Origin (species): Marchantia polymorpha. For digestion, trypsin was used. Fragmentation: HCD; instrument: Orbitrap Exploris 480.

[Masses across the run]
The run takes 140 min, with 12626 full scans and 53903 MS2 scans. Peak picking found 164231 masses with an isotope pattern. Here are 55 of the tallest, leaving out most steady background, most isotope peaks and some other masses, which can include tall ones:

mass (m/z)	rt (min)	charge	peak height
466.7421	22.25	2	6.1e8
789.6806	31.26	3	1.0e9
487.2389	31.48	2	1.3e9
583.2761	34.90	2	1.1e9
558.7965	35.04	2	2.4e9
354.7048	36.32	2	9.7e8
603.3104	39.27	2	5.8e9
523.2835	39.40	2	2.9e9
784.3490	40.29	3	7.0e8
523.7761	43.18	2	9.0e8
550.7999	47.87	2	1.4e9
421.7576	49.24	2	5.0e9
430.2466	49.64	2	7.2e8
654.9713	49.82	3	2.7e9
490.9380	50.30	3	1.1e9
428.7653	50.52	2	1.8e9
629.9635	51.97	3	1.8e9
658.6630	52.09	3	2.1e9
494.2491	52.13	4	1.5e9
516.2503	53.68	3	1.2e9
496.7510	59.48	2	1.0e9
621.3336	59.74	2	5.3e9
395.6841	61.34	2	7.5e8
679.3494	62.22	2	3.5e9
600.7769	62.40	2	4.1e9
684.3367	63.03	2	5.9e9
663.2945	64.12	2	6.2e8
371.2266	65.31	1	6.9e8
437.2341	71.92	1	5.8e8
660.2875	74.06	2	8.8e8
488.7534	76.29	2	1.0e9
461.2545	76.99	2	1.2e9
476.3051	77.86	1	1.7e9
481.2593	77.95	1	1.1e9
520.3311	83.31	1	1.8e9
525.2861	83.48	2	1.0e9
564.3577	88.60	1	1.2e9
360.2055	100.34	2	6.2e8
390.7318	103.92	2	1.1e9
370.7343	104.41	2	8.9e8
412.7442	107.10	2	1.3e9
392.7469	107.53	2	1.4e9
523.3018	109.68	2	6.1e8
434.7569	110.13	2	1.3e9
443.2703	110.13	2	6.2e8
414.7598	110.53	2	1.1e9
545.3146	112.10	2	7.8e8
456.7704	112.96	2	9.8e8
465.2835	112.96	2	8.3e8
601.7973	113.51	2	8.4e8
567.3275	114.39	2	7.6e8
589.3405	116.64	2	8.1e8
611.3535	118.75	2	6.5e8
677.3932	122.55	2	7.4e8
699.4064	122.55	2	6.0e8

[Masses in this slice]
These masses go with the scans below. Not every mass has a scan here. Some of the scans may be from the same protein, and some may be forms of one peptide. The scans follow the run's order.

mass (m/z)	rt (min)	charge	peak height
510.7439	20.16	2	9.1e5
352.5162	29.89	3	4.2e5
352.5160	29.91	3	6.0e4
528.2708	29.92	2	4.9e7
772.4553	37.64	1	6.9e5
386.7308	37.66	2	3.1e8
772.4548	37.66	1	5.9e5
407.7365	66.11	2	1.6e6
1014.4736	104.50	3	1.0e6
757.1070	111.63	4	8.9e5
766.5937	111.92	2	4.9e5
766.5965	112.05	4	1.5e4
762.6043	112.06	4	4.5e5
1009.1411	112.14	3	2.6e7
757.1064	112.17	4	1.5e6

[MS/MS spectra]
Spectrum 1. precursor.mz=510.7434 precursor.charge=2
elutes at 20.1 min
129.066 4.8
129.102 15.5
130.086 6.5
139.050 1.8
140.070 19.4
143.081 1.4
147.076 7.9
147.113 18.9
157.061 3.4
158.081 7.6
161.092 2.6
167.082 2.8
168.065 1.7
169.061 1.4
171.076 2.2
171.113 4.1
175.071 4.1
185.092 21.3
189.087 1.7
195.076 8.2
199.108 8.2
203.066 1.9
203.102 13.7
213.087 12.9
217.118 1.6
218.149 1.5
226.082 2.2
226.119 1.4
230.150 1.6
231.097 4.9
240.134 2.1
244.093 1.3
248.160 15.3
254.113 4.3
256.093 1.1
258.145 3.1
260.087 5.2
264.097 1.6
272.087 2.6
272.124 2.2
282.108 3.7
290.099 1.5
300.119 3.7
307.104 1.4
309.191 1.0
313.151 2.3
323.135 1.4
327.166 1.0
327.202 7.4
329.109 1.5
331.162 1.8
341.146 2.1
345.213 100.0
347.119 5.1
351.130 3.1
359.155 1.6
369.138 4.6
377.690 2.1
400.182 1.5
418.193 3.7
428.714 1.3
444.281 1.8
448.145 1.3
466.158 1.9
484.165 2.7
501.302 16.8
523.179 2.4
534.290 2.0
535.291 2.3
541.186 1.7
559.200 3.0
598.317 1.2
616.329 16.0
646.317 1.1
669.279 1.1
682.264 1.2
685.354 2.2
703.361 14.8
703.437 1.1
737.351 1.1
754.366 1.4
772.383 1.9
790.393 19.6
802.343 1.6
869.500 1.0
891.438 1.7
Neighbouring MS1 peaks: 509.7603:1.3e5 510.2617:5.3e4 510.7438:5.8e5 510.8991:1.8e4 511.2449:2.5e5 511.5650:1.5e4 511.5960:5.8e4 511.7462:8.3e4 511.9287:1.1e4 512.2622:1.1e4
Candidates, best first:
  ETSSDGVPTK, 0.99
Explained peaks:
- 129.102: y1-H2O
- 130.086: y1-NH3
- 147.076: internal SS-CO
- 147.113: y1
- 157.061: internal SS-H2O
- 161.092: internal TS-CO
- 171.076: internal TS-H2O
- 171.113: internal PT-CO
- 175.071: internal SS
- 189.087: internal TS
- 199.108: internal PT
- 203.066: internal SD
- 203.102: a2
- 213.087: b2-H2O
- 230.150: y2-H2O
- 231.097: b2
- 248.160: y2
- 260.087: internal SDG
- 272.087: internal SSD-H2O
- 272.124: internal DGV
- 290.099: internal SSD
- 300.119: b3-H2O
- 327.202: y3-H2O
- 345.213: y3
- 347.119: internal SSDG
- 359.155: internal SDGV
- 444.281: y4
- 501.302: y5
- 559.200: b6-H2O
- 598.317: y6-H2O
- 616.329: y6
- 685.354: y7-H2O
- 703.361: y7
- 772.383: y8-H2O
- 790.393: y8
- 891.438: y9

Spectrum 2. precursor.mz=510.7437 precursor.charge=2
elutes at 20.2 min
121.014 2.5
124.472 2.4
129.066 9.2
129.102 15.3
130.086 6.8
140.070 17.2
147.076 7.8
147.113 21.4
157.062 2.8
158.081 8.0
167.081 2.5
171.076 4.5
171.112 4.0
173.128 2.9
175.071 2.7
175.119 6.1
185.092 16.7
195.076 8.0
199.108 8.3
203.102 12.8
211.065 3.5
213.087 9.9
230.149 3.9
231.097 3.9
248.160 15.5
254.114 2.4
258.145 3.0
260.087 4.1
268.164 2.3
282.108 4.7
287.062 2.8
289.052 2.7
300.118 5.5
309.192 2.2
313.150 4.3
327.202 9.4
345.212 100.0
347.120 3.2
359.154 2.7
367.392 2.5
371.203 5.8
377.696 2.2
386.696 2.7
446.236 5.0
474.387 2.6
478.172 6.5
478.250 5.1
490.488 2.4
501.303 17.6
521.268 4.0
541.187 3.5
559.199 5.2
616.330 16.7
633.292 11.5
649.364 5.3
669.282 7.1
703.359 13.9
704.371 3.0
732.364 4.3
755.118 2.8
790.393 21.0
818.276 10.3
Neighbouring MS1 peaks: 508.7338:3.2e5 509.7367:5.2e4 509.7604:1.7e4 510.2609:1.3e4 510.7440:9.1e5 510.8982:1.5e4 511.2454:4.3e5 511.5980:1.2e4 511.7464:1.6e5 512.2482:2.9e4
Same precursor as scan 1 and at about the same time. Shared peaks include that scan's b2, y1, y2, y3, y5, y6, y7 and y8.
Candidates, best first:
  ETSSDGVPTK, 0.99
Explained peaks:
- 129.102: y1-H2O
- 130.086: y1-NH3
- 147.076: internal SS-CO
- 147.113: y1
- 157.062: internal SS-H2O
- 171.112: internal PT-CO
- 175.071: internal SS
- 199.108: internal PT
- 203.102: a2
- 213.087: b2-H2O
- 230.149: y2-H2O
- 231.097: b2
- 248.160: y2
- 260.087: internal SDG
- 300.118: b3-H2O
- 327.202: y3-H2O
- 345.212: y3
- 347.120: internal SSDG
- 359.154: internal SDGV
- 386.696: y8-H2O++
- 501.303: y5
- 559.199: b6-H2O
- 616.330: y6
- 703.359: y7
- 790.393: y8

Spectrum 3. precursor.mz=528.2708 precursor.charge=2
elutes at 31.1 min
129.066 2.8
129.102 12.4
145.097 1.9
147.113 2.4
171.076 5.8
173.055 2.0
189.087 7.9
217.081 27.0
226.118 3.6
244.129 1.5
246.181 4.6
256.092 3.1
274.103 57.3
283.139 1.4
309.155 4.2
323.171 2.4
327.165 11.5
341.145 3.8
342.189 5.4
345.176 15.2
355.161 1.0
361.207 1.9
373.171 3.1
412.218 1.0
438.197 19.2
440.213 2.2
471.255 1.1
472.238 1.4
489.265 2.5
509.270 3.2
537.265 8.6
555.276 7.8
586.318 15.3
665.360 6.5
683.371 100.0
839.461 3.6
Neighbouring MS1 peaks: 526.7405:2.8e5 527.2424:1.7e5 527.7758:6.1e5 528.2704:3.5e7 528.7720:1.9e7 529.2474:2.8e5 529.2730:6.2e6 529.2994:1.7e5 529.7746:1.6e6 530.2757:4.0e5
Candidates, best first:
  TDGVPPQDVK, 0.99
Explained peaks:
- 129.102: y1-H2O
- 147.113: y1
- 173.055: internal DG
- 189.087: a2
- 217.081: b2
- 226.118: internal PQ
- 246.181: y2
- 256.092: b3-H2O
- 274.103: b3
- 323.171: internal PPQ
- 341.145: internal PQD
- 342.189: y6++
- 345.176: a4
- 355.161: b4-H2O
- 361.207: y3
- 373.171: b4
- 438.197: internal PPQD
- 440.213: internal PQDV
- 471.255: y4-H2O
- 472.238: y4-NH3
- 489.265: y4
- 537.265: internal PPQDV
- 586.318: y5
- 665.360: y6-H2O
- 683.371: y6
- 839.461: y8

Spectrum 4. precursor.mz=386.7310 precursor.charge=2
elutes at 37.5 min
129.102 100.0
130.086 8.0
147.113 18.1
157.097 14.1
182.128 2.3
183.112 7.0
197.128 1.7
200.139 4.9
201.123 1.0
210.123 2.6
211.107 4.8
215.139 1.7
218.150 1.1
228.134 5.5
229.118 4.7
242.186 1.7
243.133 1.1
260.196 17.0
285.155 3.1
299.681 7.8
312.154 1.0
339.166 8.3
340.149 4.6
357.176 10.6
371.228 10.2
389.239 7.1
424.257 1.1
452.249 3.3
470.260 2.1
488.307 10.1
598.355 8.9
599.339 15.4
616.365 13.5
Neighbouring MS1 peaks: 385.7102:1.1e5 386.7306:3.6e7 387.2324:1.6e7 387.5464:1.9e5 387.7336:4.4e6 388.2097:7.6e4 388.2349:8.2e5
Candidates, best first:
  GVQVEIK, 0.98
Explained peaks:
- 129.102: a2
- 130.086: y1-NH3
- 147.113: y1
- 157.097: b2
- 200.139: internal VQ-CO
- 201.123: internal VE-CO
- 211.107: internal VE-H2O
- 215.139: internal EI-CO
- 228.134: internal VQ
- 229.118: internal VE
- 242.186: y2-H2O
- 243.133: internal EI
- 260.196: y2
- 285.155: b3
- 299.681: y5-H2O++
- 339.166: internal QVE-H2O
- 357.176: internal QVE
- 371.228: y3-H2O
- 389.239: y3
- 470.260: internal QVEI
- 488.307: y4
- 598.355: y5-H2O
- 599.339: y5-NH3
- 616.365: y5

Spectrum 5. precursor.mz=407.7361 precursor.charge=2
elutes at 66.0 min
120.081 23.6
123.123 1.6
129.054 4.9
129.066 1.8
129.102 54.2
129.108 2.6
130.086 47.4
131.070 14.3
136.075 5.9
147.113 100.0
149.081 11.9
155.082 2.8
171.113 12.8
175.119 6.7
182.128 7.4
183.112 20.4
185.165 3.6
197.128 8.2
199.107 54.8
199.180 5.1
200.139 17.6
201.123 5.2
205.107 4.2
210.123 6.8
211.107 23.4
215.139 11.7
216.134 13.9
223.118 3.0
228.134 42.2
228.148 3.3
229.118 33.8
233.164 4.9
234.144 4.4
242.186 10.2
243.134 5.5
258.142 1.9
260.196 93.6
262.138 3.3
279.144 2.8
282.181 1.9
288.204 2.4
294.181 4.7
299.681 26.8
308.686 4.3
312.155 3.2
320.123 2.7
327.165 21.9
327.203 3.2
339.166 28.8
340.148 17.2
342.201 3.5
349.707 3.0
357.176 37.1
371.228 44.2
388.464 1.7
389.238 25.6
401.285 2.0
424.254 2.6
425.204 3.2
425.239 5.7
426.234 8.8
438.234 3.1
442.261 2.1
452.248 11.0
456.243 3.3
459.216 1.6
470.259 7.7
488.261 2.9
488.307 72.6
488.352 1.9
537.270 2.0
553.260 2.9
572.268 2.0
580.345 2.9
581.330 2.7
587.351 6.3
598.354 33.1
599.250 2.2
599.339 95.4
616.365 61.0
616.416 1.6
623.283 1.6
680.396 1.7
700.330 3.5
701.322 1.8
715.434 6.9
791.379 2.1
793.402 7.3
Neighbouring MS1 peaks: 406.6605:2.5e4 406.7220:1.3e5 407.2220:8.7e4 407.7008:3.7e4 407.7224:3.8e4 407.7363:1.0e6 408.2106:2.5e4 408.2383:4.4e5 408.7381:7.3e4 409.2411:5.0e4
Against scan 4, the neutral mass is about 42.01 Da heavier. Recurring here: scan 4's y1, y2, y3, y4 and y5. Shifted by that mass: that scan's b2 to 199.107, b3 to 327.165.
Candidates, best first:
  (ac)-GVQVEIK, 0.98
Explained peaks:
- 129.102: y1-H2O
- 130.086: y1-NH3
- 147.113: y1
- 171.113: a2
- 199.107: b2
- 200.139: internal VQ-CO
- 201.123: internal VE-CO
- 211.107: internal VE-H2O
- 215.139: internal EI-CO
- 228.134: internal VQ
- 229.118: internal VE
- 242.186: y2-H2O
- 243.134: internal EI
- 260.196: y2
- 299.681: y5-H2O++
- 308.686: y5++
- 327.165: b3
- 327.203: internal VQV
- 339.166: internal QVE-H2O
- 342.201: internal VEI
- 349.707: y6-NH3++
- 357.176: internal QVE
- 371.228: y3-H2O
- 389.238: y3
- 426.234: b4
- 456.243: internal VQVE
- 470.259: internal QVEI
- 488.307: y4
- 537.270: b5-H2O
- 598.354: y5-H2O
- 599.339: y5-NH3
- 616.365: y5
- 715.434: y6

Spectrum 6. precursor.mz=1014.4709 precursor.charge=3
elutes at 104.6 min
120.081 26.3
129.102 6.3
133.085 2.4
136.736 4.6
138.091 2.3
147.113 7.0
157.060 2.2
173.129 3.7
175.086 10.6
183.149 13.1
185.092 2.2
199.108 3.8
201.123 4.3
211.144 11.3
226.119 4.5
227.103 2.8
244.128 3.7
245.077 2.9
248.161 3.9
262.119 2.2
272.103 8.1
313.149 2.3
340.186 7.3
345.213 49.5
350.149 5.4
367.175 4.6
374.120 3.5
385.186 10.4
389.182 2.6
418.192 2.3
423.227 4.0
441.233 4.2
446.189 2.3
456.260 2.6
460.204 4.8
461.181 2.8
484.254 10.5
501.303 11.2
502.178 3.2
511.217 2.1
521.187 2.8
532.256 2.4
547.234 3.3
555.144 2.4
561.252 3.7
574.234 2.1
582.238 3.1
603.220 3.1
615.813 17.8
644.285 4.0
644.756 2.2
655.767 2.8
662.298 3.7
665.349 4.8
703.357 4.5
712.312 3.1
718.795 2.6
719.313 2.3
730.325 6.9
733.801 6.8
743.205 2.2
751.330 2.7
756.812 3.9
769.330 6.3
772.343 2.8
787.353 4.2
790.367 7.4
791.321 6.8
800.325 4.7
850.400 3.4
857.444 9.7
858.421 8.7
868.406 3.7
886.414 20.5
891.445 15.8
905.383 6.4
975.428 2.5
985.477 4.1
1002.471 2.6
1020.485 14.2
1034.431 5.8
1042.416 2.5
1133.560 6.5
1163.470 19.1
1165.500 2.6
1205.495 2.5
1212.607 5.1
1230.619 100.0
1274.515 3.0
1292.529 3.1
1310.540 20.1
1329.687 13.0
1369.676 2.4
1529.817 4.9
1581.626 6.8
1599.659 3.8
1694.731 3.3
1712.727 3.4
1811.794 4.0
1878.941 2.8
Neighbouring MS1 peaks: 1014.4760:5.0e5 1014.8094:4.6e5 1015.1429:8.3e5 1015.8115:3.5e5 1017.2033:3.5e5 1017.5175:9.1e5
Compared with scan 2, this peptide measures about 2020.92 Da heavier. The peaks in common include that scan's y1, y2, y3, y5 and y7.
Candidates, best first:
  DKSETTGADEEFW(ox)SIVPLETSSDGVPTK, 0.90
Explained peaks:
- 120.081: imm. F
- 129.102: y1-H2O
- 147.113: y1
- 173.129: internal SI-CO
- 183.149: internal PL-CO
- 199.108: internal PT
- 201.123: internal SI
- 211.144: internal PL
- 226.119: b2-H2O
- 227.103: b2-NH3
- 244.128: b2
- 245.077: internal DE
- 248.161: y2
- 313.149: b3-H2O
- 340.186: internal PLE
- 345.213: y3
- 350.149: internal FW(ox)
- 374.120: internal DEE
- 441.233: internal PLET
- 460.204: b4
- 501.303: y5
- 521.187: internal DEEF
- 561.252: b5
- 582.238: b11++
- 615.813: y12++
- 644.285: b6-H2O
- 655.767: b12++
- 662.298: b6
- 665.349: y13++
- 703.357: y7
- 719.313: b7
- 756.812: b13++
- 772.343: b8-H2O
- 791.321: b14-H2O++
- 800.325: b14++
- 857.444: y16-H2O++
- 891.445: y9
- 905.383: b9
- 1002.471: y10-H2O
- 1020.485: y10
- 1034.431: b10
- 1133.560: y11
- 1163.470: b11
- 1212.607: y12-H2O
- 1230.619: y12
- 1292.529: b12-H2O
- 1310.540: b12
- 1329.687: y13
- 1529.817: y15
- 1581.626: b14-H2O
- 1599.659: b14
- 1694.731: b15-H2O
- 1712.727: b15
- 1811.794: b16
- 1878.941: y17

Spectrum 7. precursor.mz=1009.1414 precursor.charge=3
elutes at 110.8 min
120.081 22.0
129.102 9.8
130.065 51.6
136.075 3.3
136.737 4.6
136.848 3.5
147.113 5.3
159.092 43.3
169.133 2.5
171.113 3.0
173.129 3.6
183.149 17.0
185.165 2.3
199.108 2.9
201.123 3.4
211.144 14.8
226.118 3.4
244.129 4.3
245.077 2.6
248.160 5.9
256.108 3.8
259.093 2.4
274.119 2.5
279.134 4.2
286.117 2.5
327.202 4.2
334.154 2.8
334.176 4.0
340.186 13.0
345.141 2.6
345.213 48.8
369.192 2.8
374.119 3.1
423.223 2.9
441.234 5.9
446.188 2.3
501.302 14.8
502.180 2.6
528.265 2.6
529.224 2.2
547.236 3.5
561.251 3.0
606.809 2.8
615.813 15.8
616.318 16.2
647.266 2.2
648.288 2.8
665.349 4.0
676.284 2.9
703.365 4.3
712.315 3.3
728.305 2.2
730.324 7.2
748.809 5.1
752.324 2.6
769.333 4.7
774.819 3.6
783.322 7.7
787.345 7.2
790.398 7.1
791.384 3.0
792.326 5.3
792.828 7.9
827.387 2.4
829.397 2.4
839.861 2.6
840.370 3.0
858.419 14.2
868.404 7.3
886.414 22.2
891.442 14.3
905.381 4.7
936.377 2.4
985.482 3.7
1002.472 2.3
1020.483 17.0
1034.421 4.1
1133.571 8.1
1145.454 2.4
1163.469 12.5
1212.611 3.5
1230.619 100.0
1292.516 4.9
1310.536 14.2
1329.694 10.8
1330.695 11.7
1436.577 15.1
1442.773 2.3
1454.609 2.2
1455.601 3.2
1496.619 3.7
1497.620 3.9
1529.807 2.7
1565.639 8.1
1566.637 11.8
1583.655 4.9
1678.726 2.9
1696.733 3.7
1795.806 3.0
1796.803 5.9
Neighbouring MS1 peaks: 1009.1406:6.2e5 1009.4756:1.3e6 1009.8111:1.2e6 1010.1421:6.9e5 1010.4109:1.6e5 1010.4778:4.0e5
Against scan 6, this peptide measures about 15.99 Da lighter. Recurring here: that scan's y9, y10, y11, y12, y12++, y13, y13++ and y15. Shifted by that mass, divided by the ion's charge: scan 6's b13++ to 748.809, b14 to 1583.655, b14++ to 792.326, b15 to 1696.733, b16 to 1795.806.
Candidates, best first:
  DKSETTGADEEFWSIVPLETSSDGVPTK, 0.99
Explained peaks:
- 120.081: imm. F
- 129.102: y1-H2O
- 147.113: y1
- 159.092: imm. W
- 171.113: internal PT-CO
- 173.129: internal SI-CO
- 183.149: internal PL-CO
- 199.108: internal PT
- 201.123: internal SI
- 211.144: internal PL
- 226.118: b2-H2O
- 244.129: b2
- 245.077: internal DE
- 248.160: y2
- 256.108: internal WS-H2O
- 259.093: internal EE
- 274.119: internal WS
- 327.202: y3-H2O
- 334.154: internal FW
- 340.186: internal PLE
- 345.141: internal TGAD
- 345.213: y3
- 374.119: internal DEE
- 441.234: internal PLET
- 501.302: y5
- 528.265: internal PLETS
- 561.251: b5
- 606.809: y12-H2O++
- 615.813: y12++
- 616.318: y12++ 13C
- 665.349: y13++
- 703.365: y7
- 748.809: b13++
- 783.322: b14-H2O++
- 790.398: y8
- 792.326: b14++
- 792.828: b14++ 13C
- 839.861: b15-H2O++
- 840.370: b15-H2O++ 13C
- 891.442: y9
- 905.381: b9
- 1002.472: y10-H2O
- 1020.483: y10
- 1034.421: b10
- 1133.571: y11
- 1145.454: b11-H2O
- 1163.469: b11
- 1212.611: y12-H2O
- 1230.619: y12
- 1292.516: b12-H2O
- 1310.536: b12
- 1329.694: y13
- 1330.695: y13 13C
- 1442.773: y14
- 1496.619: b13
- 1497.620: b13 13C
- 1529.807: y15
- 1565.639: b14-H2O
- 1566.637: b14-H2O 13C
- 1583.655: b14
- 1678.726: b15-H2O
- 1696.733: b15
- 1795.806: b16
- 1796.803: b16 13C

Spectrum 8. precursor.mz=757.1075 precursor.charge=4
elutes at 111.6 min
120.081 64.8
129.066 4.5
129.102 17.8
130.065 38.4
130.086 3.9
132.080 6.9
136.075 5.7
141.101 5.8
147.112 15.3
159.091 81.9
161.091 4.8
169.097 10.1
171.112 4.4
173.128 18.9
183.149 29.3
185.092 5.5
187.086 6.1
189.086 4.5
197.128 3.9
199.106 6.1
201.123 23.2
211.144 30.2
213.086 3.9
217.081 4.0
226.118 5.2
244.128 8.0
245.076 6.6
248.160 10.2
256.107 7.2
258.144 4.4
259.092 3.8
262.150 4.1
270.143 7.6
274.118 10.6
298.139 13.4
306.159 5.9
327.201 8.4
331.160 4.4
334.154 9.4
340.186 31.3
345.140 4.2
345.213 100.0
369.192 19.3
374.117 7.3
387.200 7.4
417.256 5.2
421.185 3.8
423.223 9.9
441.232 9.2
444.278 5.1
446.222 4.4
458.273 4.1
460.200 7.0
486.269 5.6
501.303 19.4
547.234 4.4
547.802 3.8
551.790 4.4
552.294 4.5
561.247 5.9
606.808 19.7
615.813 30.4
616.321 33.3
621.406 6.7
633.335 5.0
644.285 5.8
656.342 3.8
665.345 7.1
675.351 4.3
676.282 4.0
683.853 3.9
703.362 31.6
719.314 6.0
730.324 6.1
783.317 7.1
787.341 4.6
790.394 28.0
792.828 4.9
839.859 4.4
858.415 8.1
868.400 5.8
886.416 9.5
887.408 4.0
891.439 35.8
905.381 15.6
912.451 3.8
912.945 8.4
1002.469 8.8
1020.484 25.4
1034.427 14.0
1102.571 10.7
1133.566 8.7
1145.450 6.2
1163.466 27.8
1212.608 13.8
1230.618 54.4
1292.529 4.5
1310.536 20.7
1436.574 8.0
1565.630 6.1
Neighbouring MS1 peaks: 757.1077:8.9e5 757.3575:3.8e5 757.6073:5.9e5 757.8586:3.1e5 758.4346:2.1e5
Same neutral mass as scan 7, at another charge. Recurring here: that scan's y7, y8, y9, y10, y11, y12, y12++ and y13++.
Candidates, best first:
  DKSETTGADEEFWSIVPLETSSDGVPTK, 0.99
Explained peaks:
- 120.081: imm. F
- 129.066: internal GA
- 129.102: y1-H2O
- 130.086: y1-NH3
- 147.112: y1
- 159.091: imm. W
- 161.091: internal TS-CO
- 171.112: internal PT-CO
- 173.128: internal SI-CO
- 183.149: internal PL-CO
- 189.086: internal TS
- 197.128: internal VP
- 199.106: internal PT
- 201.123: internal SI
- 211.144: internal PL
- 217.081: internal SE
- 226.118: b2-H2O
- 244.128: b2
- 245.076: internal DE
- 248.160: y2
- 256.107: internal WS-H2O
- 259.092: internal EE
- 274.118: internal WS
- 306.159: internal FW-CO
- 327.201: y3-H2O
- 331.160: b3
- 334.154: internal FW
- 340.186: internal PLE
- 345.140: internal TGAD
- 345.213: y3
- 369.192: internal WSI-H2O
- 374.117: internal DEE
- 387.200: internal WSI
- 421.185: internal FWS
- 441.232: internal PLET
- 444.278: y4
- 446.222: y9++
- 460.200: b4
- 486.269: internal WSIV
- 501.303: y5
- 561.247: b5
- 606.808: y12-H2O++
- 615.813: y12++
- 616.321: y6
- 644.285: b6-H2O
- 656.342: y13-H2O++
- 665.345: y13++
- 703.362: y7
- 719.314: b7
- 783.317: b14-H2O++
- 790.394: y8
- 839.859: b15-H2O++
- 891.439: y9
- 905.381: b9
- 1002.469: y10-H2O
- 1020.484: y10
- 1034.427: b10
- 1133.566: y11
- 1145.450: b11-H2O
- 1163.466: b11
- 1212.608: y12-H2O
- 1230.618: y12
- 1292.529: b12-H2O
- 1310.536: b12
- 1565.630: b14-H2O

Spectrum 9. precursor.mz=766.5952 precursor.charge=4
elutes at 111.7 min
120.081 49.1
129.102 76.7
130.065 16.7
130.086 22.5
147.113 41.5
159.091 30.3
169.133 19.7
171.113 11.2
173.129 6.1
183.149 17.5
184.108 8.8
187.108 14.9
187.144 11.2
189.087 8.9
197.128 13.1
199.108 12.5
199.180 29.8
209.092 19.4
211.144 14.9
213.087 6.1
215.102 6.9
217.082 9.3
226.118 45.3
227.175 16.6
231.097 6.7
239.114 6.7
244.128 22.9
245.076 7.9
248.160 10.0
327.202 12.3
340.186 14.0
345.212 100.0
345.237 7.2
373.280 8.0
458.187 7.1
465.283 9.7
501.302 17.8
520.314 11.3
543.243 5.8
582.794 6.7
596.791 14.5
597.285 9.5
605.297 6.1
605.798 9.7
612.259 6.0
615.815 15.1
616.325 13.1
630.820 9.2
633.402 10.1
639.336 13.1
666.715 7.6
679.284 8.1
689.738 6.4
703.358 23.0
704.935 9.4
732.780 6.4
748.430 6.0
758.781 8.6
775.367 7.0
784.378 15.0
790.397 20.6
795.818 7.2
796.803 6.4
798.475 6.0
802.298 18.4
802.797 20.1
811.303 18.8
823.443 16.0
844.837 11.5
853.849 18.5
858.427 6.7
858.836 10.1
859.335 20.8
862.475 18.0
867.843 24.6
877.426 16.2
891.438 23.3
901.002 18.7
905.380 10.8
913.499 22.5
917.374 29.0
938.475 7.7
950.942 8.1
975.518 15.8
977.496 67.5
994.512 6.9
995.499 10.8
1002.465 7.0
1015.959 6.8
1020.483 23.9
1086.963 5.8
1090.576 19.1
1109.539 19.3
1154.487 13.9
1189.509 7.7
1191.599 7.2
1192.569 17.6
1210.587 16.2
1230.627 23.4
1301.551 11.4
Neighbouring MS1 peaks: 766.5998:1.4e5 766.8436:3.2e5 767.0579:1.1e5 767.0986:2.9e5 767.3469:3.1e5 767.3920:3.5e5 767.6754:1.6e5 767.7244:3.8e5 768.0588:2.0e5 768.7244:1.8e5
Candidates, best first: none found

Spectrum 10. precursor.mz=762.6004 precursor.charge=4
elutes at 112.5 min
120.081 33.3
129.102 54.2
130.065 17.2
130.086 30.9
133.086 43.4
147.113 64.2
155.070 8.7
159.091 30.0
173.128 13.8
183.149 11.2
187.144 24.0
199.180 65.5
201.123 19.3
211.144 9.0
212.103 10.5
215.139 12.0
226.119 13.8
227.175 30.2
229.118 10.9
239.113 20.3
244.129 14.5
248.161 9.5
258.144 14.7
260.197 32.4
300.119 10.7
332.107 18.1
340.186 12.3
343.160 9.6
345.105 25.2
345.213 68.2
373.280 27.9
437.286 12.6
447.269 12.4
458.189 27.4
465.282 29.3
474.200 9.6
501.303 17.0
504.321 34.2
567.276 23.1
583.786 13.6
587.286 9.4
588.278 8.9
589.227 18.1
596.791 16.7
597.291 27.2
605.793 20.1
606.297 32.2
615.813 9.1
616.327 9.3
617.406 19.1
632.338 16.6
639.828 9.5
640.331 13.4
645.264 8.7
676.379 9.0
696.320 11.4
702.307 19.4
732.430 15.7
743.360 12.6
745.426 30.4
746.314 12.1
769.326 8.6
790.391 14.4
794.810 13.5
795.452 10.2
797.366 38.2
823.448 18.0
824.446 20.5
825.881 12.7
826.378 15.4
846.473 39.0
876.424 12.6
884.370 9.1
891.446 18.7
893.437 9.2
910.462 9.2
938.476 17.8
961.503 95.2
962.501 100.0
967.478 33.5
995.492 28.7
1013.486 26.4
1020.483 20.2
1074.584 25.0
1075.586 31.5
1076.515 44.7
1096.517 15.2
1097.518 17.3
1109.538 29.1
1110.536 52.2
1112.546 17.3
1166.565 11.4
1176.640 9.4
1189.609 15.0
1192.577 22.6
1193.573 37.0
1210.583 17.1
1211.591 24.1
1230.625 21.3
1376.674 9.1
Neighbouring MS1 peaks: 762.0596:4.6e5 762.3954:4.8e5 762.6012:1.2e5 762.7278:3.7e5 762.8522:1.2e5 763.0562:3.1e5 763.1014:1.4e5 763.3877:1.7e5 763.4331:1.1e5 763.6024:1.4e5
Candidates, best first:
  DKSETTGADEEFWSIVPLETSSDGVPTK plus a sodium ion in place of a proton (+21.982 Da), site not determined, 0.40
Explained peaks:
- 120.081: imm. F
- 129.102: y1-H2O
- 130.086: y1-NH3
- 147.113: y1
- 159.091: imm. W
- 226.119: b2-H2O
- 244.129: b2
- 248.161: y2
- 340.186: internal PLE
- 345.213: y3
- 501.303: y5
- 615.813: y12++
- 616.327: y6
- 645.264: b6-NH3
- 790.391: y8
- 794.810: b14-NH3++
- 891.446: y9
- 1020.483: y10
- 1230.625: y12

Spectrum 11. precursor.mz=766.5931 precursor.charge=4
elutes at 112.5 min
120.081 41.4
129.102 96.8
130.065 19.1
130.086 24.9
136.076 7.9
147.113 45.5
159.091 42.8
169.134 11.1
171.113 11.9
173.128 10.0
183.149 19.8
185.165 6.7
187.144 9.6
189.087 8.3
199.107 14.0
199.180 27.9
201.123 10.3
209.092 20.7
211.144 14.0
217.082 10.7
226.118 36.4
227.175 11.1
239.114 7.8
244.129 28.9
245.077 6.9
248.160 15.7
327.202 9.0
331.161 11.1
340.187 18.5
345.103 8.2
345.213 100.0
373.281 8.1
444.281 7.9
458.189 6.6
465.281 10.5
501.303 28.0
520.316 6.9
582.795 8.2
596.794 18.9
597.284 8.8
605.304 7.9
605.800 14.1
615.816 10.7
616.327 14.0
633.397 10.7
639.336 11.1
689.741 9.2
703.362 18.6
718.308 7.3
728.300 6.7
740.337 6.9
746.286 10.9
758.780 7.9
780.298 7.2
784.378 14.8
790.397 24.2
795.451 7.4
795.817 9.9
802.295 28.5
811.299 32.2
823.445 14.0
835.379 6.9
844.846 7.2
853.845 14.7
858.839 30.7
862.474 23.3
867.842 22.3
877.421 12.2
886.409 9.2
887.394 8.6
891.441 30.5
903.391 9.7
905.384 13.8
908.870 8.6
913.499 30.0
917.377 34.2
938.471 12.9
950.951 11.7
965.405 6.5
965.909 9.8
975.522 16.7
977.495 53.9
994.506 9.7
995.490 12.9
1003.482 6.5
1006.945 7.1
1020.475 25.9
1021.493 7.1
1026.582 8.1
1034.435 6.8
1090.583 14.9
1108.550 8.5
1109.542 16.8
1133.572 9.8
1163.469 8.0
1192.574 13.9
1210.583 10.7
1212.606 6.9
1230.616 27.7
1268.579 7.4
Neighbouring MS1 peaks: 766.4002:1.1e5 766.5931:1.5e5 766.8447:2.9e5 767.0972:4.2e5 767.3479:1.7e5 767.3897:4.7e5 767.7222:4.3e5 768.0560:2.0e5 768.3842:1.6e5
Candidates, best first: unidentified

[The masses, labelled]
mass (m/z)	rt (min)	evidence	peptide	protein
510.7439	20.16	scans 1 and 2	ETSSDGVPTK	Uncharacterized protein (A0AAF6B2I9)
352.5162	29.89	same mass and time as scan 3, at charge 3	TDGVPPQDVK	Uncharacterized protein (A0AAF6B2I9)
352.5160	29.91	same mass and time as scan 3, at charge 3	TDGVPPQDVK	Uncharacterized protein (A0AAF6B2I9)
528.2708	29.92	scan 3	TDGVPPQDVK	Uncharacterized protein (A0AAF6B2I9)
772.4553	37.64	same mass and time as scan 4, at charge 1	GVQVEIK	Uncharacterized protein (A0AAF6B2I9)
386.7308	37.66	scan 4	GVQVEIK	Uncharacterized protein (A0AAF6B2I9)
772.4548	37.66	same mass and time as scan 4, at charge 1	GVQVEIK	Uncharacterized protein (A0AAF6B2I9)
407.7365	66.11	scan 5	(ac)-GVQVEIK	Uncharacterized protein (A0AAF6B2I9)
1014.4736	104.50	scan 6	DKSETTGADEEFW(ox)SIVPLETSSDGVPTK	Uncharacterized protein (A0AAF6B2I9)
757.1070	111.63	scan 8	DKSETTGADEEFWSIVPLETSSDGVPTK	Uncharacterized protein (A0AAF6B2I9)
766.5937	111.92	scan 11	no label	-
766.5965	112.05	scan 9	no label	-
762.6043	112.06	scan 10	DKSETTGADEEFWSIVPLETSSDGVPTK and a sodium ion in place of a proton (+21.982 Da), position not fixed by the fragments (only a guess)	Uncharacterized protein (A0AAF6B2I9), if the peptide is right
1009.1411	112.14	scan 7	DKSETTGADEEFWSIVPLETSSDGVPTK	Uncharacterized protein (A0AAF6B2I9)
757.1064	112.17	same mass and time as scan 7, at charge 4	DKSETTGADEEFWSIVPLETSSDGVPTK	Uncharacterized protein (A0AAF6B2I9)

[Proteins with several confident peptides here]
- Scans 1, 2, 3, 4, 5, 6, 7 and 8: 4 peptides of Uncharacterized protein (Mp_3g19350, A0AAF6B2I9). These scans cover residues 2-18 and 44-71 of its 3118 residues. Scan 10 may belong here too.